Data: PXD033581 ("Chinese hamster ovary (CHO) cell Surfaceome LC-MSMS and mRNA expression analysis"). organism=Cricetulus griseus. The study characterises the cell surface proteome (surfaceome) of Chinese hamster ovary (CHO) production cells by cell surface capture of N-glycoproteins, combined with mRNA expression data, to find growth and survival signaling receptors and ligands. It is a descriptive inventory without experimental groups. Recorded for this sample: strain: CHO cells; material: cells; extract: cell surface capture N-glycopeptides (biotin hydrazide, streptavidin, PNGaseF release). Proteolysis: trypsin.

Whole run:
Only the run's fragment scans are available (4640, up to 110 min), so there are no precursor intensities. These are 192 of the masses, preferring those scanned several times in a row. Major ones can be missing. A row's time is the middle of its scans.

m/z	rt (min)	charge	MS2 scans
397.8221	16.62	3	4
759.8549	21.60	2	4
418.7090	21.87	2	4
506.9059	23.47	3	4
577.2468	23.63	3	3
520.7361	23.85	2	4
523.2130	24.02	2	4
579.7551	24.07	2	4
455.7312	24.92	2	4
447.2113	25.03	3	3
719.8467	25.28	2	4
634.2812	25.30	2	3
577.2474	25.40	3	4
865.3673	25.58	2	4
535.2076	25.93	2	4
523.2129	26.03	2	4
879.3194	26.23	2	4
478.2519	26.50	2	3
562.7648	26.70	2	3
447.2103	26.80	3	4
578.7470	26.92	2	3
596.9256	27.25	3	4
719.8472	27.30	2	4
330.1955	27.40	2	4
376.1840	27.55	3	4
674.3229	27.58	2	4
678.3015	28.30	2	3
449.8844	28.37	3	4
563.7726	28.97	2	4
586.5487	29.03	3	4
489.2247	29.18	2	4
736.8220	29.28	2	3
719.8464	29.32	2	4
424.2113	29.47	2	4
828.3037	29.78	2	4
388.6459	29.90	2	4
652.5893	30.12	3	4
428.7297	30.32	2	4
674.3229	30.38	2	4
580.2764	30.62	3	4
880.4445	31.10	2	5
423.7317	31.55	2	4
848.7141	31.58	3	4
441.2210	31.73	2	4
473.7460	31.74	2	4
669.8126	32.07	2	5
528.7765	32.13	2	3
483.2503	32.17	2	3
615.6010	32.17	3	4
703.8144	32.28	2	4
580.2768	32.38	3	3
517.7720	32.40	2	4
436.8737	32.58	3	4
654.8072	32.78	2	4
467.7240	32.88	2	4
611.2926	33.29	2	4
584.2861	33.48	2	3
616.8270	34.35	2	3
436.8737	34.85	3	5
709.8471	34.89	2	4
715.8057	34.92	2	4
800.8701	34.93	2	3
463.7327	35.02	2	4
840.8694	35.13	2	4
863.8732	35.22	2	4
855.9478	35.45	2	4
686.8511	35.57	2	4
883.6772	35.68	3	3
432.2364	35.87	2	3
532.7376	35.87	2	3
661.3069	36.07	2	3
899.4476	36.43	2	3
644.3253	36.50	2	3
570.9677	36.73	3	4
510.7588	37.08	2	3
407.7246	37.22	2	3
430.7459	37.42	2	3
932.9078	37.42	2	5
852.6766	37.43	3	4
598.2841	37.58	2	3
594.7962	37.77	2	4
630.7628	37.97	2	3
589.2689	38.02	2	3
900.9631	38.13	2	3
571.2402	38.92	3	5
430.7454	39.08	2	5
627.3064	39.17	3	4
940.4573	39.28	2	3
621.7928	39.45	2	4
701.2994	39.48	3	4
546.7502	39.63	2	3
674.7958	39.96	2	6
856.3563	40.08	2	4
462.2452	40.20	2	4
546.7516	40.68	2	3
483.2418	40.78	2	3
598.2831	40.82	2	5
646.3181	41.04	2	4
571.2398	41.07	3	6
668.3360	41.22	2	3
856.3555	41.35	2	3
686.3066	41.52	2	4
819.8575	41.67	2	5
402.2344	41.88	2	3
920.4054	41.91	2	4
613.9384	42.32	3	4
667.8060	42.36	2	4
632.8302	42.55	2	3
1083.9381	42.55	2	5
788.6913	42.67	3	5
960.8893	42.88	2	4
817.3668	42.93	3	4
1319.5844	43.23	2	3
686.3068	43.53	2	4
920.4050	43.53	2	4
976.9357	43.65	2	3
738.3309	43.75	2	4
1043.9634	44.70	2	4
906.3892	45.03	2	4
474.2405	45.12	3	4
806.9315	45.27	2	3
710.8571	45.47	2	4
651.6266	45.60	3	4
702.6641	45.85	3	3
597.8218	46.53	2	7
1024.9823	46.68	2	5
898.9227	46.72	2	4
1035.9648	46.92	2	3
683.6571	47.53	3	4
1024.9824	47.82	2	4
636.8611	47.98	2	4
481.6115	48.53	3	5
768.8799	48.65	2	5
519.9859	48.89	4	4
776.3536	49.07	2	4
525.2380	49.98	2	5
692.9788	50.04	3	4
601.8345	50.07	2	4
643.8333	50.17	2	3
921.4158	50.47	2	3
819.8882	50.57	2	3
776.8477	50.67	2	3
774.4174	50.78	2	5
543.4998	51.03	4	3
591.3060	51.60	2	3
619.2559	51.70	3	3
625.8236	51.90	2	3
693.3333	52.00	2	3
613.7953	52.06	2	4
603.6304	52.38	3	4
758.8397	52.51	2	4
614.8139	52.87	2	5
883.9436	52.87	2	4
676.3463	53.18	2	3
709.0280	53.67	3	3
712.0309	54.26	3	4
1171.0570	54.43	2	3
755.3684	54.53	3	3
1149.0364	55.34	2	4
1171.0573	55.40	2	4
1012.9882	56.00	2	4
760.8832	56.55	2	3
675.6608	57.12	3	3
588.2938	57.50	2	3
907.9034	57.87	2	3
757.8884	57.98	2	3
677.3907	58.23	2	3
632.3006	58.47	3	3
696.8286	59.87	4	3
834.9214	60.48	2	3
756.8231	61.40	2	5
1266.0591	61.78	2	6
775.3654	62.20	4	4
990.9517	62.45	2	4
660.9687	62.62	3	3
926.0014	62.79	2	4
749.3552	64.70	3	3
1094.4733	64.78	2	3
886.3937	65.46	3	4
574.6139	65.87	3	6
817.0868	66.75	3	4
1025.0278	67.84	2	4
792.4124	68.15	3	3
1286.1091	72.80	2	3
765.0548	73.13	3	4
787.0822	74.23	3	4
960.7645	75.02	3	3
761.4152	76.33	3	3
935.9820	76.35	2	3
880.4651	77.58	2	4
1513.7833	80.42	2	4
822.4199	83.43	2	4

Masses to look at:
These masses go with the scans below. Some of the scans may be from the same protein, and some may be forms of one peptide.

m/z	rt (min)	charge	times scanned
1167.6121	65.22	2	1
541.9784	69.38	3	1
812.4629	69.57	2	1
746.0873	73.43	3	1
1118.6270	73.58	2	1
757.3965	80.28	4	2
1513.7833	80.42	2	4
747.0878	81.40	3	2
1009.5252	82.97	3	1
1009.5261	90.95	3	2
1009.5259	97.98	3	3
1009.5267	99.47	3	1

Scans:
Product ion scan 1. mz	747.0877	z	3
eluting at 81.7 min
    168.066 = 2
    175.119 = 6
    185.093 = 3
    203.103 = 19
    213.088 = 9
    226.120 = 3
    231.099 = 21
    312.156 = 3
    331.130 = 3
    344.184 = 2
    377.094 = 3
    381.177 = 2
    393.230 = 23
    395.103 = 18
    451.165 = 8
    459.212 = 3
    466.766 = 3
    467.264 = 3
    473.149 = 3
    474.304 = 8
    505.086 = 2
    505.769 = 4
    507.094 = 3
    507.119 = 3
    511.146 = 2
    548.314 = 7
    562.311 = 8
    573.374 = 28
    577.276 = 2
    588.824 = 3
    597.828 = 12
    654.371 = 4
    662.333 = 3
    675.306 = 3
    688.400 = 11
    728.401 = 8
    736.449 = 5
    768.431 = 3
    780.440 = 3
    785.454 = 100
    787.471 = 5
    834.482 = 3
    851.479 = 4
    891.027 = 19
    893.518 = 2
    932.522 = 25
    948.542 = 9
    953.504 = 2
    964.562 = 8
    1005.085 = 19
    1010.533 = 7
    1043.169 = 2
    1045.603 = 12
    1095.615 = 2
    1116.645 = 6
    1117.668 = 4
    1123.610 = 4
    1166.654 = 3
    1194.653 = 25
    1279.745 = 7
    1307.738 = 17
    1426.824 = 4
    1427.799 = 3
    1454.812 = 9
Suggested sequence: TELDLRPQGLALFPN[+0.9840]VSVIR [99%]
Protein: Intercellular adhesion molecule 1 (ICAM1, Q9ERF7)
Ions assigned: 175.119 (y(1)), 203.103 (a(2)), 213.088 (b(2)-H2O), 226.120 (int. PQ), 231.099 (b(2)), 312.156 (int. PN[+0.9840]V), 344.184 (b(3)), 393.230 (y(7)++), 459.212 (b(4)), 466.766 (y(8)++), 467.264 (int. PQGLA), 474.304 (y(4)), 505.769 (b(9)++), 562.311 (b(10)++), 573.374 (y(5)), 588.824 (b(11)-H2O++), 597.828 (b(11)++), 654.371 (b(12)++), 688.400 (y(6)), 728.401 (b(6)), 768.431 (y(7)-NH3), 785.454 (y(7)), 834.482 (y(15)++), 891.027 (y(16)++), 932.522 (y(8)), 948.542 (y(17)++), 953.504 (b(8)), 1005.085 (y(18)++), 1010.533 (b(9)), 1045.603 (y(9)), 1095.615 (a(10)), 1116.645 (y(10)), 1123.610 (b(10)), 1166.654 (a(11)), 1194.653 (b(11)), 1279.745 (a(12)), 1307.738 (b(12)), 1454.812 (b(13))

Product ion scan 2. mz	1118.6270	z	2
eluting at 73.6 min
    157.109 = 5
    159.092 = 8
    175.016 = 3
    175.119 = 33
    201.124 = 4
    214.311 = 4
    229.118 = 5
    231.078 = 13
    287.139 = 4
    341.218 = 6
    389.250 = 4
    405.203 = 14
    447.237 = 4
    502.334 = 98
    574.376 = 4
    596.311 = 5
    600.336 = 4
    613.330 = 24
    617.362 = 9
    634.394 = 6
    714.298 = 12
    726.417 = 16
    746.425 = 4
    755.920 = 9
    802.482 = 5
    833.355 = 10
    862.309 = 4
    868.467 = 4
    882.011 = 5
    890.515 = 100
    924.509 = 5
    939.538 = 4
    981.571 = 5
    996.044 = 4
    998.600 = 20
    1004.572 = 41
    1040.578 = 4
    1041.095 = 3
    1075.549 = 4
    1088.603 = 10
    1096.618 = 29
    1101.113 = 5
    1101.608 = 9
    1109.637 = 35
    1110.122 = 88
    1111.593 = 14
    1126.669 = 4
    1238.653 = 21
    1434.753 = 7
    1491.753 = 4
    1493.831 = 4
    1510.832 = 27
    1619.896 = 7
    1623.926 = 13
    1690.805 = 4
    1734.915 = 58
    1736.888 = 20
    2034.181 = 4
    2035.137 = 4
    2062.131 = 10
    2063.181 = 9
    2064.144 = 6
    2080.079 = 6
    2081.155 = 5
Suggested sequence: VELDRLPTWQPVGKN[+0.9840]LTLR [99%]
Protein: Intercellular adhesion molecule 1 (ICAM1, Q9ERF7)
Ions assigned: 157.109 (y(1)-H2O), 159.092 (imm W), 175.119 (y(1)), 201.124 (a(2)), 229.118 (b(2)), 389.250 (y(3)), 502.334 (y(4)), 600.336 (y(5)-NH3), 613.330 (b(5)), 617.362 (y(5)), 726.417 (b(6)), 755.920 (y(13)++), 802.482 (y(7)), 882.011 (y(15)-NH3++), 890.515 (y(15)++), 924.509 (b(8)), 981.571 (y(9)-NH3), 998.600 (y(9)), 1004.572 (y(17)++), 1110.122 (precursor-NH3++), 1126.669 (y(10)), 1238.653 (b(10)), 1510.832 (y(13)), 1619.896 (b(14)), 1623.926 (y(14)), 1734.915 (b(15)), 2062.131 (b(18))

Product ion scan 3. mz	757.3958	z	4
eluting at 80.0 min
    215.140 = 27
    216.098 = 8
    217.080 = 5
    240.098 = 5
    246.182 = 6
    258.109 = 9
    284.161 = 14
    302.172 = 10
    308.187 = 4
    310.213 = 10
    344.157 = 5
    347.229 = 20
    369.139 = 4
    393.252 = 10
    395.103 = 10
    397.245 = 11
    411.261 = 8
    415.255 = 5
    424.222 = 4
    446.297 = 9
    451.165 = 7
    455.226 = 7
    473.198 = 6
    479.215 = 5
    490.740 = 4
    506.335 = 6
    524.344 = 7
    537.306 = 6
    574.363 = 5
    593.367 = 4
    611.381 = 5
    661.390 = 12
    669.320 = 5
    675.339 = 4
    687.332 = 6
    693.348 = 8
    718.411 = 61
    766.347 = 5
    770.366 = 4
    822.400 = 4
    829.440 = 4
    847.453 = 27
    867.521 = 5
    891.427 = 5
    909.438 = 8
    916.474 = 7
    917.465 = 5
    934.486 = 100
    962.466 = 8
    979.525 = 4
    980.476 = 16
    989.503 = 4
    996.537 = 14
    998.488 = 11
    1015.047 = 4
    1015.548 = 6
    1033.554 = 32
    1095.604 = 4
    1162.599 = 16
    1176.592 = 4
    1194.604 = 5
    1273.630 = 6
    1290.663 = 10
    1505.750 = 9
Suggested sequence: TLSIYN[+0.9840]FSAPVLTLSQQEVSEGSQVTVK [98%]
Protein: Intercellular adhesion molecule 1 (ICAM1, Q9ERF7)
Ions assigned: 215.140 (b(2)), 216.098 (int. SQ), 240.098 (int. QE-H2O), 246.182 (y(2)), 258.109 (int. QE), 284.161 (b(3)-H2O), 302.172 (b(3)), 310.213 (int. PVL), 344.157 (int. SQQ), 347.229 (y(3)), 397.245 (b(4)-H2O), 411.261 (int. PVLT), 415.255 (b(4)), 446.297 (y(4)), 473.198 (int. SQQE), 479.215 (int. SIYN[+0.9840]), 524.344 (int. PVLTL), 574.363 (y(5)), 611.381 (int. PVLTLS), 661.390 (y(6)), 675.339 (b(6)-H2O), 693.348 (b(6)), 718.411 (y(7)), 822.400 (b(7)-H2O), 829.440 (y(8)-H2O), 847.453 (y(8)), 909.438 (b(8)-H2O), 916.474 (y(9)-H2O), 917.465 (y(9)-NH3), 934.486 (y(9)), 980.476 (b(9)-H2O), 998.488 (b(9)), 1015.047 (y(19)++), 1015.548 (y(10)-H2O), 1033.554 (y(10)), 1162.599 (y(11)), 1176.592 (b(11)-H2O), 1194.604 (b(11)), 1273.630 (y(12)-NH3), 1290.663 (y(12)), 1505.750 (y(14))

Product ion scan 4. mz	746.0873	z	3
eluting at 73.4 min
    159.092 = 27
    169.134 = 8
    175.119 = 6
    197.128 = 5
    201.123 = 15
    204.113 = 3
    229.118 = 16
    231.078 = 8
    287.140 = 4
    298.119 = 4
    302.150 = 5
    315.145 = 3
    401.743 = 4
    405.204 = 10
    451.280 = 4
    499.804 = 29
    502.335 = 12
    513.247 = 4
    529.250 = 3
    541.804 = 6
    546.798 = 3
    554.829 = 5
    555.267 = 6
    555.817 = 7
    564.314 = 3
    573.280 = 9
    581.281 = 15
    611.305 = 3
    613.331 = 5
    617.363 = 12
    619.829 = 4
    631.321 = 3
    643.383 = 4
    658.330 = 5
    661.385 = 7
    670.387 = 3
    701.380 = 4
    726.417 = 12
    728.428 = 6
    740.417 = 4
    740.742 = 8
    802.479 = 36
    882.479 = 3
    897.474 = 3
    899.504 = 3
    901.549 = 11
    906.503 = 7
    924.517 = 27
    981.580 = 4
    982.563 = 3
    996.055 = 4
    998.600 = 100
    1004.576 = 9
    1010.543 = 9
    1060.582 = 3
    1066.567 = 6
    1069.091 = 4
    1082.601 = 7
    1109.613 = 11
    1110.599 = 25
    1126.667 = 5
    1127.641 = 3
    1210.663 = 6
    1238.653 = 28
Same neutral mass as scan 2, at another charge and at about the same time. Recurring here: scan 2's b(10), y(1), y(4), y(5), y(7), y(9), y(10) and y(17)++.
Suggested sequence: VELDRLPTWQPVGKN[+0.9840]LTLR [98%]
Protein: Intercellular adhesion molecule 1 (ICAM1, Q9ERF7)
Ions assigned: 159.092 (imm W), 169.134 (int. PV-CO), 175.119 (y(1)), 197.128 (int. PV), 201.123 (a(2)), 229.118 (b(2)), 315.145 (int. WQ), 401.743 (y(7)++), 451.280 (y(8)++), 499.804 (y(9)++), 502.335 (y(4)), 513.247 (int. PTWQ), 546.798 (b(9)-H2O++), 554.829 (y(10)-H2O++), 613.331 (b(5)), 617.363 (y(5)), 619.829 (b(10)++), 726.417 (b(6)), 728.428 (y(6)-NH3), 740.417 (precursor-NH3+++), 802.479 (y(7)), 901.549 (y(8)), 906.503 (b(8)-H2O), 924.517 (b(8)), 981.580 (y(9)-NH3), 996.055 (y(17)-NH3++), 998.600 (y(9)), 1004.576 (y(17)++), 1060.582 (y(18)-NH3++), 1069.091 (y(18)++), 1082.601 (a(9)), 1110.599 (b(9)), 1126.667 (y(10)), 1210.663 (a(10)), 1238.653 (b(10))

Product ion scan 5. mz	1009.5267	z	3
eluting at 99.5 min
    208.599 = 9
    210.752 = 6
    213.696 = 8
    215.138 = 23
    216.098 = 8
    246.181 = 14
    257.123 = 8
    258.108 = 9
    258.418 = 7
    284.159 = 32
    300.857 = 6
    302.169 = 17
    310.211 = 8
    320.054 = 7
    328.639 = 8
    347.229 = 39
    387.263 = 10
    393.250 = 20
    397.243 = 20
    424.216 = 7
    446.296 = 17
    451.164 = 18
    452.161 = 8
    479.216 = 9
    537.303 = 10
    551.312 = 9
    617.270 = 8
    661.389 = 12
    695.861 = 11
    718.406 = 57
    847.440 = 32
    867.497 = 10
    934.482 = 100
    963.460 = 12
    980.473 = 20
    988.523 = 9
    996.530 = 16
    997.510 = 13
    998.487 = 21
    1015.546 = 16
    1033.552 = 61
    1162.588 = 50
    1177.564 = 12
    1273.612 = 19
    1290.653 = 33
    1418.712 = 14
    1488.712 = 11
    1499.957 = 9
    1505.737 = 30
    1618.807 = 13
The same neutral mass as scan 3, at another charge, but 19 min later. Recurring here: that scan's y(6), y(7), y(8), y(9), y(10), y(11), y(12) and y(14).
Suggested sequence: TLSIYN[+0.9840]FSAPVLTLSQQEVSEGSQVTVK [85%]
Protein: Intercellular adhesion molecule 1 (ICAM1, Q9ERF7)
Ions assigned: 215.138 (b(2)), 216.098 (int. SQ), 246.181 (y(2)), 257.123 (int. QQ), 258.108 (int. QE), 284.159 (b(3)-H2O), 302.169 (b(3)), 310.211 (int. PVL), 347.229 (y(3)), 397.243 (b(4)-H2O), 446.296 (y(4)), 479.216 (int. SIYN[+0.9840]), 661.389 (y(6)), 718.406 (y(7)), 847.440 (y(8)), 934.482 (y(9)), 980.473 (b(9)-H2O), 998.487 (b(9)), 1015.546 (y(10)-H2O), 1033.552 (y(10)), 1162.588 (y(11)), 1177.564 (b(11)-NH3), 1273.612 (y(12)-NH3), 1290.653 (y(12)), 1418.712 (y(13)), 1488.712 (y(14)-NH3), 1505.737 (y(14)), 1618.807 (y(15))

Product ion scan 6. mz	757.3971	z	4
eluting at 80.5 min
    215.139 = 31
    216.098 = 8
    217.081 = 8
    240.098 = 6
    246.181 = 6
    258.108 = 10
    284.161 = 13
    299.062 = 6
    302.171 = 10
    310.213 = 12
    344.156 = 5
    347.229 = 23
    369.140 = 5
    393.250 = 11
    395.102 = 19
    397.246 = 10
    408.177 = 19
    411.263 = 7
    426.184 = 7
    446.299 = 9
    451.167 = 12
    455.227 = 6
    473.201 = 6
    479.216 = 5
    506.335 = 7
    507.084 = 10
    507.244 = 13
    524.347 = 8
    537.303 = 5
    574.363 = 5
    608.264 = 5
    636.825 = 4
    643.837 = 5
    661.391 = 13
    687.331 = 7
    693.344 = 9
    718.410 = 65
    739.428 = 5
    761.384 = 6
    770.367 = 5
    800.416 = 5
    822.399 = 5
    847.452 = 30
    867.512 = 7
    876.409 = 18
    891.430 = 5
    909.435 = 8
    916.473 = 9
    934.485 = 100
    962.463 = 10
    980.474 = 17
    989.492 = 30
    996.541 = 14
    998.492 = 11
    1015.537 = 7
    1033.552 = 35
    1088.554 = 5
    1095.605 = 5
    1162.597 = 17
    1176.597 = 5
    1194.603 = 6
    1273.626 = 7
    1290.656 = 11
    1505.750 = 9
Same neutral mass as scan 5, at another charge, but 19 min earlier. Shared peaks include that scan's y(6), y(7), y(8), y(9), y(10), y(11), y(12) and y(14).
Suggested sequence: TLSIYN[+0.9840]FSAPVLTLSQQEVSEGSQVTVK [98%]
Protein: Intercellular adhesion molecule 1 (ICAM1, Q9ERF7)
Ions assigned: 215.139 (b(2)), 216.098 (int. SQ), 217.081 (int. SE), 240.098 (int. QE-H2O), 246.181 (y(2)), 258.108 (int. QE), 284.161 (b(3)-H2O), 302.171 (b(3)), 310.213 (int. PVL), 344.156 (int. SQQ), 347.229 (y(3)), 397.246 (b(4)-H2O), 411.263 (int. PVLT), 446.299 (y(4)), 473.201 (int. SQQE), 479.216 (int. SIYN[+0.9840]), 524.347 (int. PVLTL), 636.825 (y(12)-H2O++), 661.391 (y(6)), 693.344 (b(6)), 718.410 (y(7)), 822.399 (b(7)-H2O), 847.452 (y(8)), 909.435 (b(8)-H2O), 916.473 (y(9)-H2O), 934.485 (y(9)), 980.474 (b(9)-H2O), 998.492 (b(9)), 1015.537 (y(10)-H2O), 1033.552 (y(10)), 1162.597 (y(11)), 1176.597 (b(11)-H2O), 1194.603 (b(11)), 1273.626 (y(12)-NH3), 1290.656 (y(12)), 1505.750 (y(14))

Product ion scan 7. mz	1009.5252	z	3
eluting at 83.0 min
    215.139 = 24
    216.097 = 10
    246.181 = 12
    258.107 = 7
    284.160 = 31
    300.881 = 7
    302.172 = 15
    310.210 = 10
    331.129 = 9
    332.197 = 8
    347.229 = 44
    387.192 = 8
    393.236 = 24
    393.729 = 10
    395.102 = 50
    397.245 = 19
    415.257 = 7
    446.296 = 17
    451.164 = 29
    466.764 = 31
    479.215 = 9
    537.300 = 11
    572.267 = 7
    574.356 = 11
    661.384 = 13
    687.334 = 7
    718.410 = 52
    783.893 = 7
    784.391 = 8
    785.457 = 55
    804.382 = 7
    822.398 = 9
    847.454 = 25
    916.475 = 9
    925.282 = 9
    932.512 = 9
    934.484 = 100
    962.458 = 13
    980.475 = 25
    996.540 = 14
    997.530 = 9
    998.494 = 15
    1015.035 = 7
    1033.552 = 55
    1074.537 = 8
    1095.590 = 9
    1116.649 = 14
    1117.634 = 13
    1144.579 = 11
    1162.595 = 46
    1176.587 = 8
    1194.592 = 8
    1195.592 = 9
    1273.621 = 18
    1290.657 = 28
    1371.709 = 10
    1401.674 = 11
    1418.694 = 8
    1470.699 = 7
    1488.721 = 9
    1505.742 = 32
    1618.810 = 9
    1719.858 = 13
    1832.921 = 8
The same neutral mass as scan 3, at another charge, but 3 min later. The peaks in common include scan 3's y(7), y(8), y(9), y(10), y(11), y(12), y(14) and y(19)++.
Suggested sequence: TLSIYN[+0.9840]FSAPVLTLSQQEVSEGSQVTVK [95%]
Protein: Intercellular adhesion molecule 1 (ICAM1, Q9ERF7)
Ions assigned: 215.139 (b(2)), 216.097 (int. SQ), 246.181 (y(2)), 258.107 (int. QE), 284.160 (b(3)-H2O), 302.172 (b(3)), 310.210 (int. PVL), 347.229 (y(3)), 397.245 (b(4)-H2O), 415.257 (b(4)), 446.296 (y(4)), 479.215 (int. SIYN[+0.9840]), 574.356 (y(5)), 661.384 (y(6)), 718.410 (y(7)), 822.398 (b(7)-H2O), 847.454 (y(8)), 916.475 (y(9)-H2O), 934.484 (y(9)), 980.475 (b(9)-H2O), 998.494 (b(9)), 1015.035 (y(19)++), 1033.552 (y(10)), 1144.579 (y(11)-H2O), 1162.595 (y(11)), 1176.587 (b(11)-H2O), 1194.592 (b(11)), 1195.592 (b(11) isotope), 1273.621 (y(12)-NH3), 1290.657 (y(12)), 1401.674 (y(13)-NH3), 1418.694 (y(13)), 1488.721 (y(14)-NH3), 1505.742 (y(14)), 1618.810 (y(15)), 1719.858 (y(16))

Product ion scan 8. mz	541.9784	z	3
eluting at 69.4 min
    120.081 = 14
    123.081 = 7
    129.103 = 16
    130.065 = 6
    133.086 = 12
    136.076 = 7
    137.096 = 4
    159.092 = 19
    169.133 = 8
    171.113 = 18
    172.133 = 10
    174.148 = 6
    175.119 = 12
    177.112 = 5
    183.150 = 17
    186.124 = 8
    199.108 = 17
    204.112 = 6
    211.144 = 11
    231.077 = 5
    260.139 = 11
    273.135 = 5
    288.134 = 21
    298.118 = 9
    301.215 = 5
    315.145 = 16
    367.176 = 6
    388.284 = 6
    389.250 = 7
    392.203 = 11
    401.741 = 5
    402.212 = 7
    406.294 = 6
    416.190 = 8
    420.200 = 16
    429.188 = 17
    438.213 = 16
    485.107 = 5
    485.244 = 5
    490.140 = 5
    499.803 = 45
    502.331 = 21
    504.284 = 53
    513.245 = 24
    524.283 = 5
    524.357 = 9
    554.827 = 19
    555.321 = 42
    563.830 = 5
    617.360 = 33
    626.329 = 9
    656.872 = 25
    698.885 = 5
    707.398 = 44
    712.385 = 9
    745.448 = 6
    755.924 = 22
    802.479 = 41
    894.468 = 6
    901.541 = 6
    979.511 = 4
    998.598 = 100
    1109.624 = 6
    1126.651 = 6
Relative to scan 2, the neutral mass is about 612.33 Da lighter. Recurring here: scan 2's y(1), y(3), y(4), y(5), y(7), y(9), y(10) and y(13)++. Moved by the same mass: scan 2's b(10) to 626.329 (b(5) here).
Suggested sequence: LPTWQPVGKN[+0.9840]LTLR [99%]
Protein: Intercellular adhesion molecule 1 (ICAM1, Q9ERF7)
Ions assigned: 159.092 (imm W), 171.113 (int. PT-CO), 175.119 (y(1)), 183.150 (a(2)), 186.124 (y(3)-H2O++), 199.108 (int. PT), 211.144 (b(2)), 260.139 (int. TW-CO), 288.134 (int. TW), 315.145 (int. WQ), 389.250 (y(3)), 401.741 (y(7)++), 416.190 (int. TWQ), 499.803 (y(9)++), 502.331 (y(4)), 504.284 (b(9)++), 513.245 (int. PTWQ), 554.827 (y(10)-H2O++), 555.321 (y(10)-NH3++), 563.830 (y(10)++), 617.360 (y(5)), 626.329 (b(5)), 656.872 (y(11)++), 698.885 (y(12)-NH3++), 707.398 (y(12)++), 745.448 (y(6)), 755.924 (y(13)++), 802.479 (y(7)), 901.541 (y(8)), 998.598 (y(9)), 1109.624 (y(10)-NH3), 1126.651 (y(10))

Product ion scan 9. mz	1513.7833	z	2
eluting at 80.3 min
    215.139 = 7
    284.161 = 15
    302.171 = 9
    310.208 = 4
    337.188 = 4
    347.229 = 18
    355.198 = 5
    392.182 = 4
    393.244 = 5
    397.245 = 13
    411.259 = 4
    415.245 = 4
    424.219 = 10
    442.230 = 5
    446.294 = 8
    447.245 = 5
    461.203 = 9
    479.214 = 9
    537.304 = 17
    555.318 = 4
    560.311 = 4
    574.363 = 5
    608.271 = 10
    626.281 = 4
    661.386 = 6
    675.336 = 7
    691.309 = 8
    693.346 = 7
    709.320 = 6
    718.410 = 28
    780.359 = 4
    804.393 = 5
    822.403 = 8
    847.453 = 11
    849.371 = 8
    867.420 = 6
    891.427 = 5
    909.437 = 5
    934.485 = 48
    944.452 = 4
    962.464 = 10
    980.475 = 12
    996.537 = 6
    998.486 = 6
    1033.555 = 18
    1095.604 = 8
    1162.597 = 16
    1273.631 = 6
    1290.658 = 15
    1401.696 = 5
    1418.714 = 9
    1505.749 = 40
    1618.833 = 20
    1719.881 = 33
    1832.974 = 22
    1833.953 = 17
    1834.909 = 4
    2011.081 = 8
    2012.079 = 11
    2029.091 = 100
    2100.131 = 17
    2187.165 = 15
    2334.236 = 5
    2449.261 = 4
Same neutral mass as scan 7, at another charge, but 3 min earlier. The peaks in common include scan 7's y(9), y(10), y(11), y(12), y(13), y(14), y(15) and y(16).
Suggested sequence: TLSIYN[+0.9840]FSAPVLTLSQQEVSEGSQVTVK [99%]
Protein: Intercellular adhesion molecule 1 (ICAM1, Q9ERF7)
Ions assigned: 215.139 (b(2)), 284.161 (b(3)-H2O), 302.171 (b(3)), 347.229 (y(3)), 355.198 (int. SAPV), 392.182 (int. IYN[+0.9840]), 397.245 (b(4)-H2O), 411.259 (int. PVLT), 446.294 (y(4)), 479.214 (int. SIYN[+0.9840]), 560.311 (b(5)-H2O), 574.363 (y(5)), 661.386 (y(6)), 675.336 (b(6)-H2O), 693.346 (b(6)), 718.410 (y(7)), 822.403 (b(7)-H2O), 847.453 (y(8)), 909.437 (b(8)-H2O), 934.485 (y(9)), 980.475 (b(9)-H2O), 998.486 (b(9)), 1033.555 (y(10)), 1162.597 (y(11)), 1273.631 (y(12)-NH3), 1290.658 (y(12)), 1401.696 (y(13)-NH3), 1418.714 (y(13)), 1505.749 (y(14)), 1618.833 (y(15)), 1719.881 (y(16)), 1832.974 (y(17)), 2011.081 (y(19)-H2O), 2012.079 (y(19)-H2O isotope), 2029.091 (y(19)), 2100.131 (y(20)), 2187.165 (y(21)), 2334.236 (y(22)), 2449.261 (y(23))

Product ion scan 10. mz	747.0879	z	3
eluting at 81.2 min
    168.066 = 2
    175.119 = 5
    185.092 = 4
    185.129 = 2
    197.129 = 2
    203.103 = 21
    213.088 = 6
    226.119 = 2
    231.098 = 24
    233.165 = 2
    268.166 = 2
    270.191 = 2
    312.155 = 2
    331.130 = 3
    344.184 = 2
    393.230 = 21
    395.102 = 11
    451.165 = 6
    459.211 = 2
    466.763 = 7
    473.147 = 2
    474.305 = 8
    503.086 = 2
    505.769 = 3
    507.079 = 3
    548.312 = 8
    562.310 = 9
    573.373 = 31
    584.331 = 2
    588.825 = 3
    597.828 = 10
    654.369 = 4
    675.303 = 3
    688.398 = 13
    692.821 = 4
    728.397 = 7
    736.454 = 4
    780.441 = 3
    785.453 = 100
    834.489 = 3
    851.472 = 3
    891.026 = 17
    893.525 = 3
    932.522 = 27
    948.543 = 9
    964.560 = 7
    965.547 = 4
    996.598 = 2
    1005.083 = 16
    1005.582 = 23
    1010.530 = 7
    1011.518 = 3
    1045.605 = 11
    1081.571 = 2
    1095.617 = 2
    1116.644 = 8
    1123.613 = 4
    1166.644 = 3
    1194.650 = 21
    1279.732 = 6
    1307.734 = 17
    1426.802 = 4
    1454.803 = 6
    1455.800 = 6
The same precursor as scan 1. Recurring here: that scan's y(8), y(8)++, y(9), y(10), y(15)++, y(16)++, y(17)++ and y(18)++.
Suggested sequence: TELDLRPQGLALFPN[+0.9840]VSVIR [99%]
Protein: Intercellular adhesion molecule 1 (ICAM1, Q9ERF7)
Ions assigned: 175.119 (y(1)), 185.129 (int. LA), 203.103 (a(2)), 213.088 (b(2)-H2O), 226.119 (int. PQ), 231.098 (b(2)), 270.191 (y(2)-H2O), 312.155 (int. PN[+0.9840]V), 344.184 (b(3)), 393.230 (y(7)++), 459.211 (b(4)), 466.763 (y(8)++), 474.305 (y(4)), 505.769 (b(9)++), 562.310 (b(10)++), 573.373 (y(5)), 588.825 (b(11)-H2O++), 597.828 (b(11)++), 654.369 (b(12)++), 688.398 (y(6)), 728.397 (b(6)), 785.453 (y(7)), 834.489 (y(15)++), 891.026 (y(16)++), 932.522 (y(8)), 948.543 (y(17)++), 1005.083 (y(18)++), 1005.582 (y(18)++ isotope), 1010.530 (b(9)), 1045.605 (y(9)), 1095.617 (a(10)), 1116.644 (y(10)), 1123.613 (b(10)), 1194.650 (b(11)), 1279.732 (a(12)), 1307.734 (b(12)), 1426.802 (a(13)), 1454.803 (b(13)), 1455.800 (b(13) isotope)

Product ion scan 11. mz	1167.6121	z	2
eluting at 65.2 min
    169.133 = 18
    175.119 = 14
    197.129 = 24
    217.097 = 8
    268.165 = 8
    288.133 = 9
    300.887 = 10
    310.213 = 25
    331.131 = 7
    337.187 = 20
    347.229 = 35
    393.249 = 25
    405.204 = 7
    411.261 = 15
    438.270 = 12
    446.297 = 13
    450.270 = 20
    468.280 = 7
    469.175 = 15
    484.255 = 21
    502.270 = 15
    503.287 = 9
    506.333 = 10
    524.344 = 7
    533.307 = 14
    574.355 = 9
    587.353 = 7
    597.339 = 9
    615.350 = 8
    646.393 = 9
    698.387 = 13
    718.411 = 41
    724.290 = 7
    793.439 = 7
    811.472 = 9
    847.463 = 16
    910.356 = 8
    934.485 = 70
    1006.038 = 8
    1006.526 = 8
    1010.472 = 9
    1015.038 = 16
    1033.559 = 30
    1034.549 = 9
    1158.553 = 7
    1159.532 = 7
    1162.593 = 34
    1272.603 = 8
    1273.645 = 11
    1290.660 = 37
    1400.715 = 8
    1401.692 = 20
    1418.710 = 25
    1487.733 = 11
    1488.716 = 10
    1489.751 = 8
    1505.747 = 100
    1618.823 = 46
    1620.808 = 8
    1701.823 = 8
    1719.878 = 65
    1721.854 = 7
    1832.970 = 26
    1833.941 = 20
Relative to scan 9, the neutral mass is about 692.34 Da lighter. The peaks in common include that scan's y(10), y(11), y(12), y(13), y(14), y(15), y(16) and y(17).
Suggested sequence: FSAPVLTLSQQEVSEGSQVTVK [99%]
Protein: Intercellular adhesion molecule 1 (ICAM1, Q9ERF7)
Ions assigned: 169.133 (int. PV-CO), 197.129 (int. PV), 217.097 (b(2)-H2O), 268.165 (int. APV), 288.133 (b(3)-H2O), 310.213 (int. PVL), 347.229 (y(3)), 411.261 (int. PVLT), 446.297 (y(4)), 484.255 (b(5)-H2O), 502.270 (b(5)), 524.344 (int. PVLTL), 574.355 (y(5)), 587.353 (a(6)), 597.339 (b(6)-H2O), 615.350 (b(6)), 698.387 (b(7)-H2O), 718.411 (y(7)), 811.472 (b(8)-H2O), 847.463 (y(8)), 934.485 (y(9)), 1006.038 (y(19)-H2O++), 1006.526 (y(19)-NH3++), 1015.038 (y(19)++), 1033.559 (y(10)), 1162.593 (y(11)), 1290.660 (y(12)), 1401.692 (y(13)-NH3), 1418.710 (y(13)), 1487.733 (y(14)-H2O), 1488.716 (y(14)-NH3), 1505.747 (y(14)), 1618.823 (y(15)), 1719.878 (y(16)), 1832.970 (y(17))

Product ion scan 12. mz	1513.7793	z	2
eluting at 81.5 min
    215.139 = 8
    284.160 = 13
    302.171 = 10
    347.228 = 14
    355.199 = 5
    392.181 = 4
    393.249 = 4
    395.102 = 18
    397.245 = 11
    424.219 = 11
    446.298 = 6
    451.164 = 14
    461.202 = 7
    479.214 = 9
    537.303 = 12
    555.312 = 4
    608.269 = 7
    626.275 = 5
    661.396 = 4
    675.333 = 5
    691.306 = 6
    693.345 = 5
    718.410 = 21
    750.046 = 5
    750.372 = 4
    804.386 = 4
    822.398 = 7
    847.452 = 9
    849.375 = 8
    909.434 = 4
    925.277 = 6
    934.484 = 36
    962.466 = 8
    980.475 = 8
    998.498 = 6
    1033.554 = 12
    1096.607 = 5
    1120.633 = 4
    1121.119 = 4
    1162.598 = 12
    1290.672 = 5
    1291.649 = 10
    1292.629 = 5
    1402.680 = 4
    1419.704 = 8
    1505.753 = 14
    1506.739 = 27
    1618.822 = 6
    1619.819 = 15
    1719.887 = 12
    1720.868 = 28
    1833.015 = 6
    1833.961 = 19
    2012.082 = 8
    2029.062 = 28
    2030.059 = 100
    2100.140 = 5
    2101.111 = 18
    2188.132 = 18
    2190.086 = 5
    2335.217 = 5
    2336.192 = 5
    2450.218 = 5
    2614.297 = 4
The same precursor as scan 9. A modification may sit on another residue here, which would move the fragments between the two sites. Recurring here: that scan's y(3), y(4), y(6), y(7), y(8), y(9), y(10) and y(11).
Suggested sequence: TLSIYNFSAPVLTLSQQ[+0.9840]EVSEGSQVTVK [80%]; else TLSIYNFSAPVLTLSQ[+0.9840]QEVSEGSQVTVK [20%]
Same sequence; the site is what is uncertain.
Protein: Intercellular adhesion molecule 1 (ICAM1, Q9ERF7)
Ions assigned under the best match: 215.139 (b(2)), 284.160 (b(3)-H2O), 302.171 (b(3)), 347.228 (y(3)), 355.199 (int. SAPV), 397.245 (b(4)-H2O), 446.298 (y(4)), 661.396 (y(6)), 675.333 (b(6)-NH3), 718.410 (y(7)), 822.398 (b(7)-NH3), 847.452 (y(8)), 909.434 (b(8)-NH3), 934.484 (y(9)), 980.475 (b(9)-NH3), 1033.554 (y(10)), 1162.598 (y(11)), 1291.649 (y(12)), 1402.680 (y(13)-NH3), 1419.704 (y(13)), 1506.739 (y(14)), 1619.819 (y(15)), 1720.868 (y(16)), 1833.961 (y(17)), 2012.082 (y(19)-H2O), 2030.059 (y(19)), 2101.111 (y(20)), 2188.132 (y(21)), 2335.217 (y(22))

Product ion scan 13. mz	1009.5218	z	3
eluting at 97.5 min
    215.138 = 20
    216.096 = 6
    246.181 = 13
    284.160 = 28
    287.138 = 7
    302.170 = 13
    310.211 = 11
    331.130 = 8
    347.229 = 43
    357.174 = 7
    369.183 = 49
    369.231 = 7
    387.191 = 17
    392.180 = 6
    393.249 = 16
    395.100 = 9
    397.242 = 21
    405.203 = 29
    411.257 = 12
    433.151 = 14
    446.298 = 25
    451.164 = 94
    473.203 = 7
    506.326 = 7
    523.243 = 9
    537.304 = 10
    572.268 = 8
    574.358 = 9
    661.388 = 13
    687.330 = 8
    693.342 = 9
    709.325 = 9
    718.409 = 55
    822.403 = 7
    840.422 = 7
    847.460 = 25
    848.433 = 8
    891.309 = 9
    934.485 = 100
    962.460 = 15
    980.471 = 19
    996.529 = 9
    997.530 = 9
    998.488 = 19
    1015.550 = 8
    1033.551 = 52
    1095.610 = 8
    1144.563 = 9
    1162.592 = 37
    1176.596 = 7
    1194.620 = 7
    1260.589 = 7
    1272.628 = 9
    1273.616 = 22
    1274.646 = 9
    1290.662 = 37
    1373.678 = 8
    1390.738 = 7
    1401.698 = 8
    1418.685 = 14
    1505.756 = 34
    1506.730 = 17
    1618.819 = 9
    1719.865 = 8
The same neutral mass as scan 9, in a different charge state, but 17 min later. Shared peaks include scan 9's y(9), y(10), y(11), y(12), y(13), y(14), y(15) and y(16).
Suggested sequence: TLSIYN[+0.9840]FSAPVLTLSQQEVSEGSQVTVK [98%]
Protein: Intercellular adhesion molecule 1 (ICAM1, Q9ERF7)
Ions assigned: 215.138 (b(2)), 216.096 (int. SQ), 246.181 (y(2)), 284.160 (b(3)-H2O), 302.170 (b(3)), 310.211 (int. PVL), 347.229 (y(3)), 357.174 (int. QEV), 392.180 (int. IYN[+0.9840]), 397.242 (b(4)-H2O), 411.257 (int. PVLT), 446.298 (y(4)), 473.203 (int. SQQE), 574.358 (y(5)), 661.388 (y(6)), 693.342 (b(6)), 718.409 (y(7)), 822.403 (b(7)-H2O), 840.422 (b(7)), 847.460 (y(8)), 934.485 (y(9)), 980.471 (b(9)-H2O), 998.488 (b(9)), 1015.550 (y(10)-H2O), 1033.551 (y(10)), 1144.563 (y(11)-H2O), 1162.592 (y(11)), 1176.596 (b(11)-H2O), 1194.620 (b(11)), 1272.628 (y(12)-H2O), 1273.616 (y(12)-NH3), 1290.662 (y(12)), 1390.738 (b(13)-H2O), 1401.698 (y(13)-NH3), 1418.685 (y(13)), 1505.756 (y(14)), 1618.819 (y(15)), 1719.865 (y(16))

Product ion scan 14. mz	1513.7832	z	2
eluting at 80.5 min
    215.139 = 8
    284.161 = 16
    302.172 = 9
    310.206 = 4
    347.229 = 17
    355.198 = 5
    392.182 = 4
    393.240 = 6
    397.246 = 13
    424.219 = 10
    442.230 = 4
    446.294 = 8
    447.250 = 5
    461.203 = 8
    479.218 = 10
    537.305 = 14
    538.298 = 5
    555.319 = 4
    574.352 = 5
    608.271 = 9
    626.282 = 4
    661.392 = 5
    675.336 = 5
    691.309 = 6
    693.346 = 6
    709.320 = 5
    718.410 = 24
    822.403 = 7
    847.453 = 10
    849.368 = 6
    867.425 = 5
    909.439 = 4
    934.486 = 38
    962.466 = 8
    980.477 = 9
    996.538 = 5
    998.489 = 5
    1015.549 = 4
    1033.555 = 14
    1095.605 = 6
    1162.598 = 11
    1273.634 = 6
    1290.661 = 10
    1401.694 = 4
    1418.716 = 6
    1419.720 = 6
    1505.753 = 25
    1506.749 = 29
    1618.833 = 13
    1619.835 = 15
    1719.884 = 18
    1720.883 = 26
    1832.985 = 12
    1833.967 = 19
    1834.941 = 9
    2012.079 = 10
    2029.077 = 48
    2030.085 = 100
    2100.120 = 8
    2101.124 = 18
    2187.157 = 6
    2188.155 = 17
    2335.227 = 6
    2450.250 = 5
Same precursor as scan 9 and at about the same time. Recurring here: scan 9's y(12), y(13), y(14), y(15), y(16), y(19), y(20) and y(21).
Suggested sequence: TLSIYN[+0.9840]FSAPVLTLSQQEVSEGSQVTVK [98%]
Protein: Intercellular adhesion molecule 1 (ICAM1, Q9ERF7)
Ions assigned: 215.139 (b(2)), 284.161 (b(3)-H2O), 302.172 (b(3)), 347.229 (y(3)), 355.198 (int. SAPV), 392.182 (int. IYN[+0.9840]), 397.246 (b(4)-H2O), 446.294 (y(4)), 479.218 (int. SIYN[+0.9840]), 574.352 (y(5)), 661.392 (y(6)), 675.336 (b(6)-H2O), 693.346 (b(6)), 718.410 (y(7)), 822.403 (b(7)-H2O), 847.453 (y(8)), 909.439 (b(8)-H2O), 934.486 (y(9)), 980.477 (b(9)-H2O), 998.489 (b(9)), 1015.549 (y(10)-H2O), 1033.555 (y(10)), 1162.598 (y(11)), 1273.634 (y(12)-NH3), 1290.661 (y(12)), 1401.694 (y(13)-NH3), 1418.716 (y(13)), 1419.720 (y(13) isotope), 1505.753 (y(14)), 1506.749 (y(14) isotope), 1618.833 (y(15)), 1619.835 (y(15) isotope), 1719.884 (y(16)), 1720.883 (y(16) isotope), 2029.077 (y(19)), 2030.085 (y(19) isotope), 2100.120 (y(20)), 2101.124 (y(20) isotope), 2187.157 (y(21))

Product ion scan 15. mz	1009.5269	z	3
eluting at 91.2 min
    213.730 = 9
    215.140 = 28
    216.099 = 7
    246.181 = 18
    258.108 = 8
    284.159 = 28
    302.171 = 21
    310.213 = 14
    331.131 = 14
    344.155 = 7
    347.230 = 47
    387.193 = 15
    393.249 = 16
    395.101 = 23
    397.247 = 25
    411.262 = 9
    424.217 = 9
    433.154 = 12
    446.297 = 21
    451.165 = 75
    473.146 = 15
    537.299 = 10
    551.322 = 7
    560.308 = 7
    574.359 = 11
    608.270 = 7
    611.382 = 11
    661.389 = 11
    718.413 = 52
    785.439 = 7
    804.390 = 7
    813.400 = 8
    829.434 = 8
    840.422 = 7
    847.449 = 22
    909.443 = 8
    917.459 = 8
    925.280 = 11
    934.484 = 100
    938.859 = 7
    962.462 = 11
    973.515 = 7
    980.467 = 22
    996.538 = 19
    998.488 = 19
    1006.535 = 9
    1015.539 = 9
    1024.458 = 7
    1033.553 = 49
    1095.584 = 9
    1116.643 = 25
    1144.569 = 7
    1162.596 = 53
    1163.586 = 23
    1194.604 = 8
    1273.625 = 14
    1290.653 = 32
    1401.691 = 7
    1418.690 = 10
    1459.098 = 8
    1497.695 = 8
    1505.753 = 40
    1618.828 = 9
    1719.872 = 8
Same neutral mass as scan 6, at another charge, but 11 min later. Recurring here: scan 6's y(6), y(7), y(8), y(9), y(10), y(11), y(12) and y(14).
Suggested sequence: TLSIYN[+0.9840]FSAPVLTLSQQEVSEGSQVTVK [90%]
Protein: Intercellular adhesion molecule 1 (ICAM1, Q9ERF7)
Ions assigned: 215.140 (b(2)), 216.099 (int. SQ), 246.181 (y(2)), 258.108 (int. QE), 284.159 (b(3)-H2O), 302.171 (b(3)), 310.213 (int. PVL), 344.155 (int. SQQ), 347.230 (y(3)), 397.247 (b(4)-H2O), 411.262 (int. PVLT), 446.297 (y(4)), 560.308 (b(5)-H2O), 574.359 (y(5)), 661.389 (y(6)), 718.413 (y(7)), 829.434 (y(8)-H2O), 840.422 (b(7)), 847.449 (y(8)), 909.443 (b(8)-H2O), 917.459 (y(9)-NH3), 934.484 (y(9)), 980.467 (b(9)-H2O), 998.488 (b(9)), 1006.535 (y(19)-NH3++), 1015.539 (y(10)-H2O), 1033.553 (y(10)), 1162.596 (y(11)), 1194.604 (b(11)), 1273.625 (y(12)-NH3), 1290.653 (y(12)), 1401.691 (y(13)-NH3), 1505.753 (y(14)), 1618.828 (y(15)), 1719.872 (y(16))

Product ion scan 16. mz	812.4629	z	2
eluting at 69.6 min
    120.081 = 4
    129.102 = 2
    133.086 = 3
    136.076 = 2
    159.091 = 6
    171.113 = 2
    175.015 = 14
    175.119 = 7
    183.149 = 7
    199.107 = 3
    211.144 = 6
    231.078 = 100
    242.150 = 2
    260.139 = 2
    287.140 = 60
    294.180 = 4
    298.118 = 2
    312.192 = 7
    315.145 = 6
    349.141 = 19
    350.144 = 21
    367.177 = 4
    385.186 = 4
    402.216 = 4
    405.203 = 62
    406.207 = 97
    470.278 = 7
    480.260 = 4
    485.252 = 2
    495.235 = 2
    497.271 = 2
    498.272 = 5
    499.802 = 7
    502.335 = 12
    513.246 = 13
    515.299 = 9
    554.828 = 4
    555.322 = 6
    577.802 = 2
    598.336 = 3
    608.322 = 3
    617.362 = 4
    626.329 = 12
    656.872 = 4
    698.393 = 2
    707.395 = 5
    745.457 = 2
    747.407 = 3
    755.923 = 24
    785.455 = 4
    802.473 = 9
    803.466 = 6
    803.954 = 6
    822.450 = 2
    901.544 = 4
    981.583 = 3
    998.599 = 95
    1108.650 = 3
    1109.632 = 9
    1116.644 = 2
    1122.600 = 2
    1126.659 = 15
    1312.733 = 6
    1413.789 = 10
The same neutral mass as scan 8, at another charge and at about the same time. The peaks in common include scan 8's y(7), y(8), y(9), y(9)++, y(10), y(11)++, y(12)++ and y(13)++.
Suggested sequence: LPTWQPVGKN[+0.9840]LTLR [99%]
Protein: Intercellular adhesion molecule 1 (ICAM1, Q9ERF7)
Ions assigned: 159.091 (imm W), 171.113 (int. PT-CO), 175.119 (y(1)), 183.149 (a(2)), 199.107 (int. PT), 211.144 (b(2)), 294.180 (b(3)-H2O), 312.192 (b(3)), 315.145 (int. WQ), 367.177 (int. PTW-H2O), 385.186 (int. PTW), 470.278 (a(4)), 480.260 (b(4)-H2O), 497.271 (int. PVGKN[+0.9840]), 498.272 (b(4)), 499.802 (y(9)++), 502.335 (y(4)), 513.246 (int. PTWQ), 554.828 (y(10)-H2O++), 555.322 (y(10)-NH3++), 598.336 (a(5)), 608.322 (b(5)-H2O), 617.362 (y(5)), 626.329 (b(5)), 656.872 (y(11)++), 698.393 (y(12)-H2O++), 707.395 (y(12)++), 745.457 (y(6)), 747.407 (y(13)-NH3++), 755.923 (y(13)++), 785.455 (y(7)-NH3), 802.473 (y(7)), 803.466 (precursor-H2O++), 803.954 (precursor-NH3++), 822.450 (b(7)), 901.544 (y(8)), 998.599 (y(9)), 1108.650 (y(10)-H2O), 1109.632 (y(10)-NH3), 1122.600 (b(10)), 1126.659 (y(10)), 1312.733 (y(11)), 1413.789 (y(12))

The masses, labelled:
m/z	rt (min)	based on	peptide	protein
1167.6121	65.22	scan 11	FSAPVLTLSQQEVSEGSQVTVK	ICAM1
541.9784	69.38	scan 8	LPTWQPVGKN[+0.9840]LTLR	ICAM1
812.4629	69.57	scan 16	LPTWQPVGKN[+0.9840]LTLR	ICAM1
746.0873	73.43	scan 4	VELDRLPTWQPVGKN[+0.9840]LTLR	ICAM1
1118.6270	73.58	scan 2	VELDRLPTWQPVGKN[+0.9840]LTLR	ICAM1
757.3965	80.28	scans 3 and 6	TLSIYN[+0.9840]FSAPVLTLSQQEVSEGSQVTVK	ICAM1
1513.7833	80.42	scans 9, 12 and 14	TLSIYN[+0.9840]FSAPVLTLSQQEVSEGSQVTVK	ICAM1
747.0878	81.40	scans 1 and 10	TELDLRPQGLALFPN[+0.9840]VSVIR	ICAM1
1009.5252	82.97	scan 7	TLSIYN[+0.9840]FSAPVLTLSQQEVSEGSQVTVK	ICAM1
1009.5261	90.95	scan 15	TLSIYN[+0.9840]FSAPVLTLSQQEVSEGSQVTVK	ICAM1
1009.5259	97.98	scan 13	TLSIYN[+0.9840]FSAPVLTLSQQEVSEGSQVTVK	ICAM1
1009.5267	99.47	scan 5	TLSIYN[+0.9840]FSAPVLTLSQQEVSEGSQVTVK	ICAM1

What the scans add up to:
- Scans 1, 2, 3, 4, 5, 6, 7, 8, 9, 10, 11, 12, 13, 14, 15 and 16: 5 peptides of Intercellular adhesion molecule 1 (ICAM1, Q9ERF7). These scans cover residues 115-133, 190-209 and 304-331 of its 527 residues.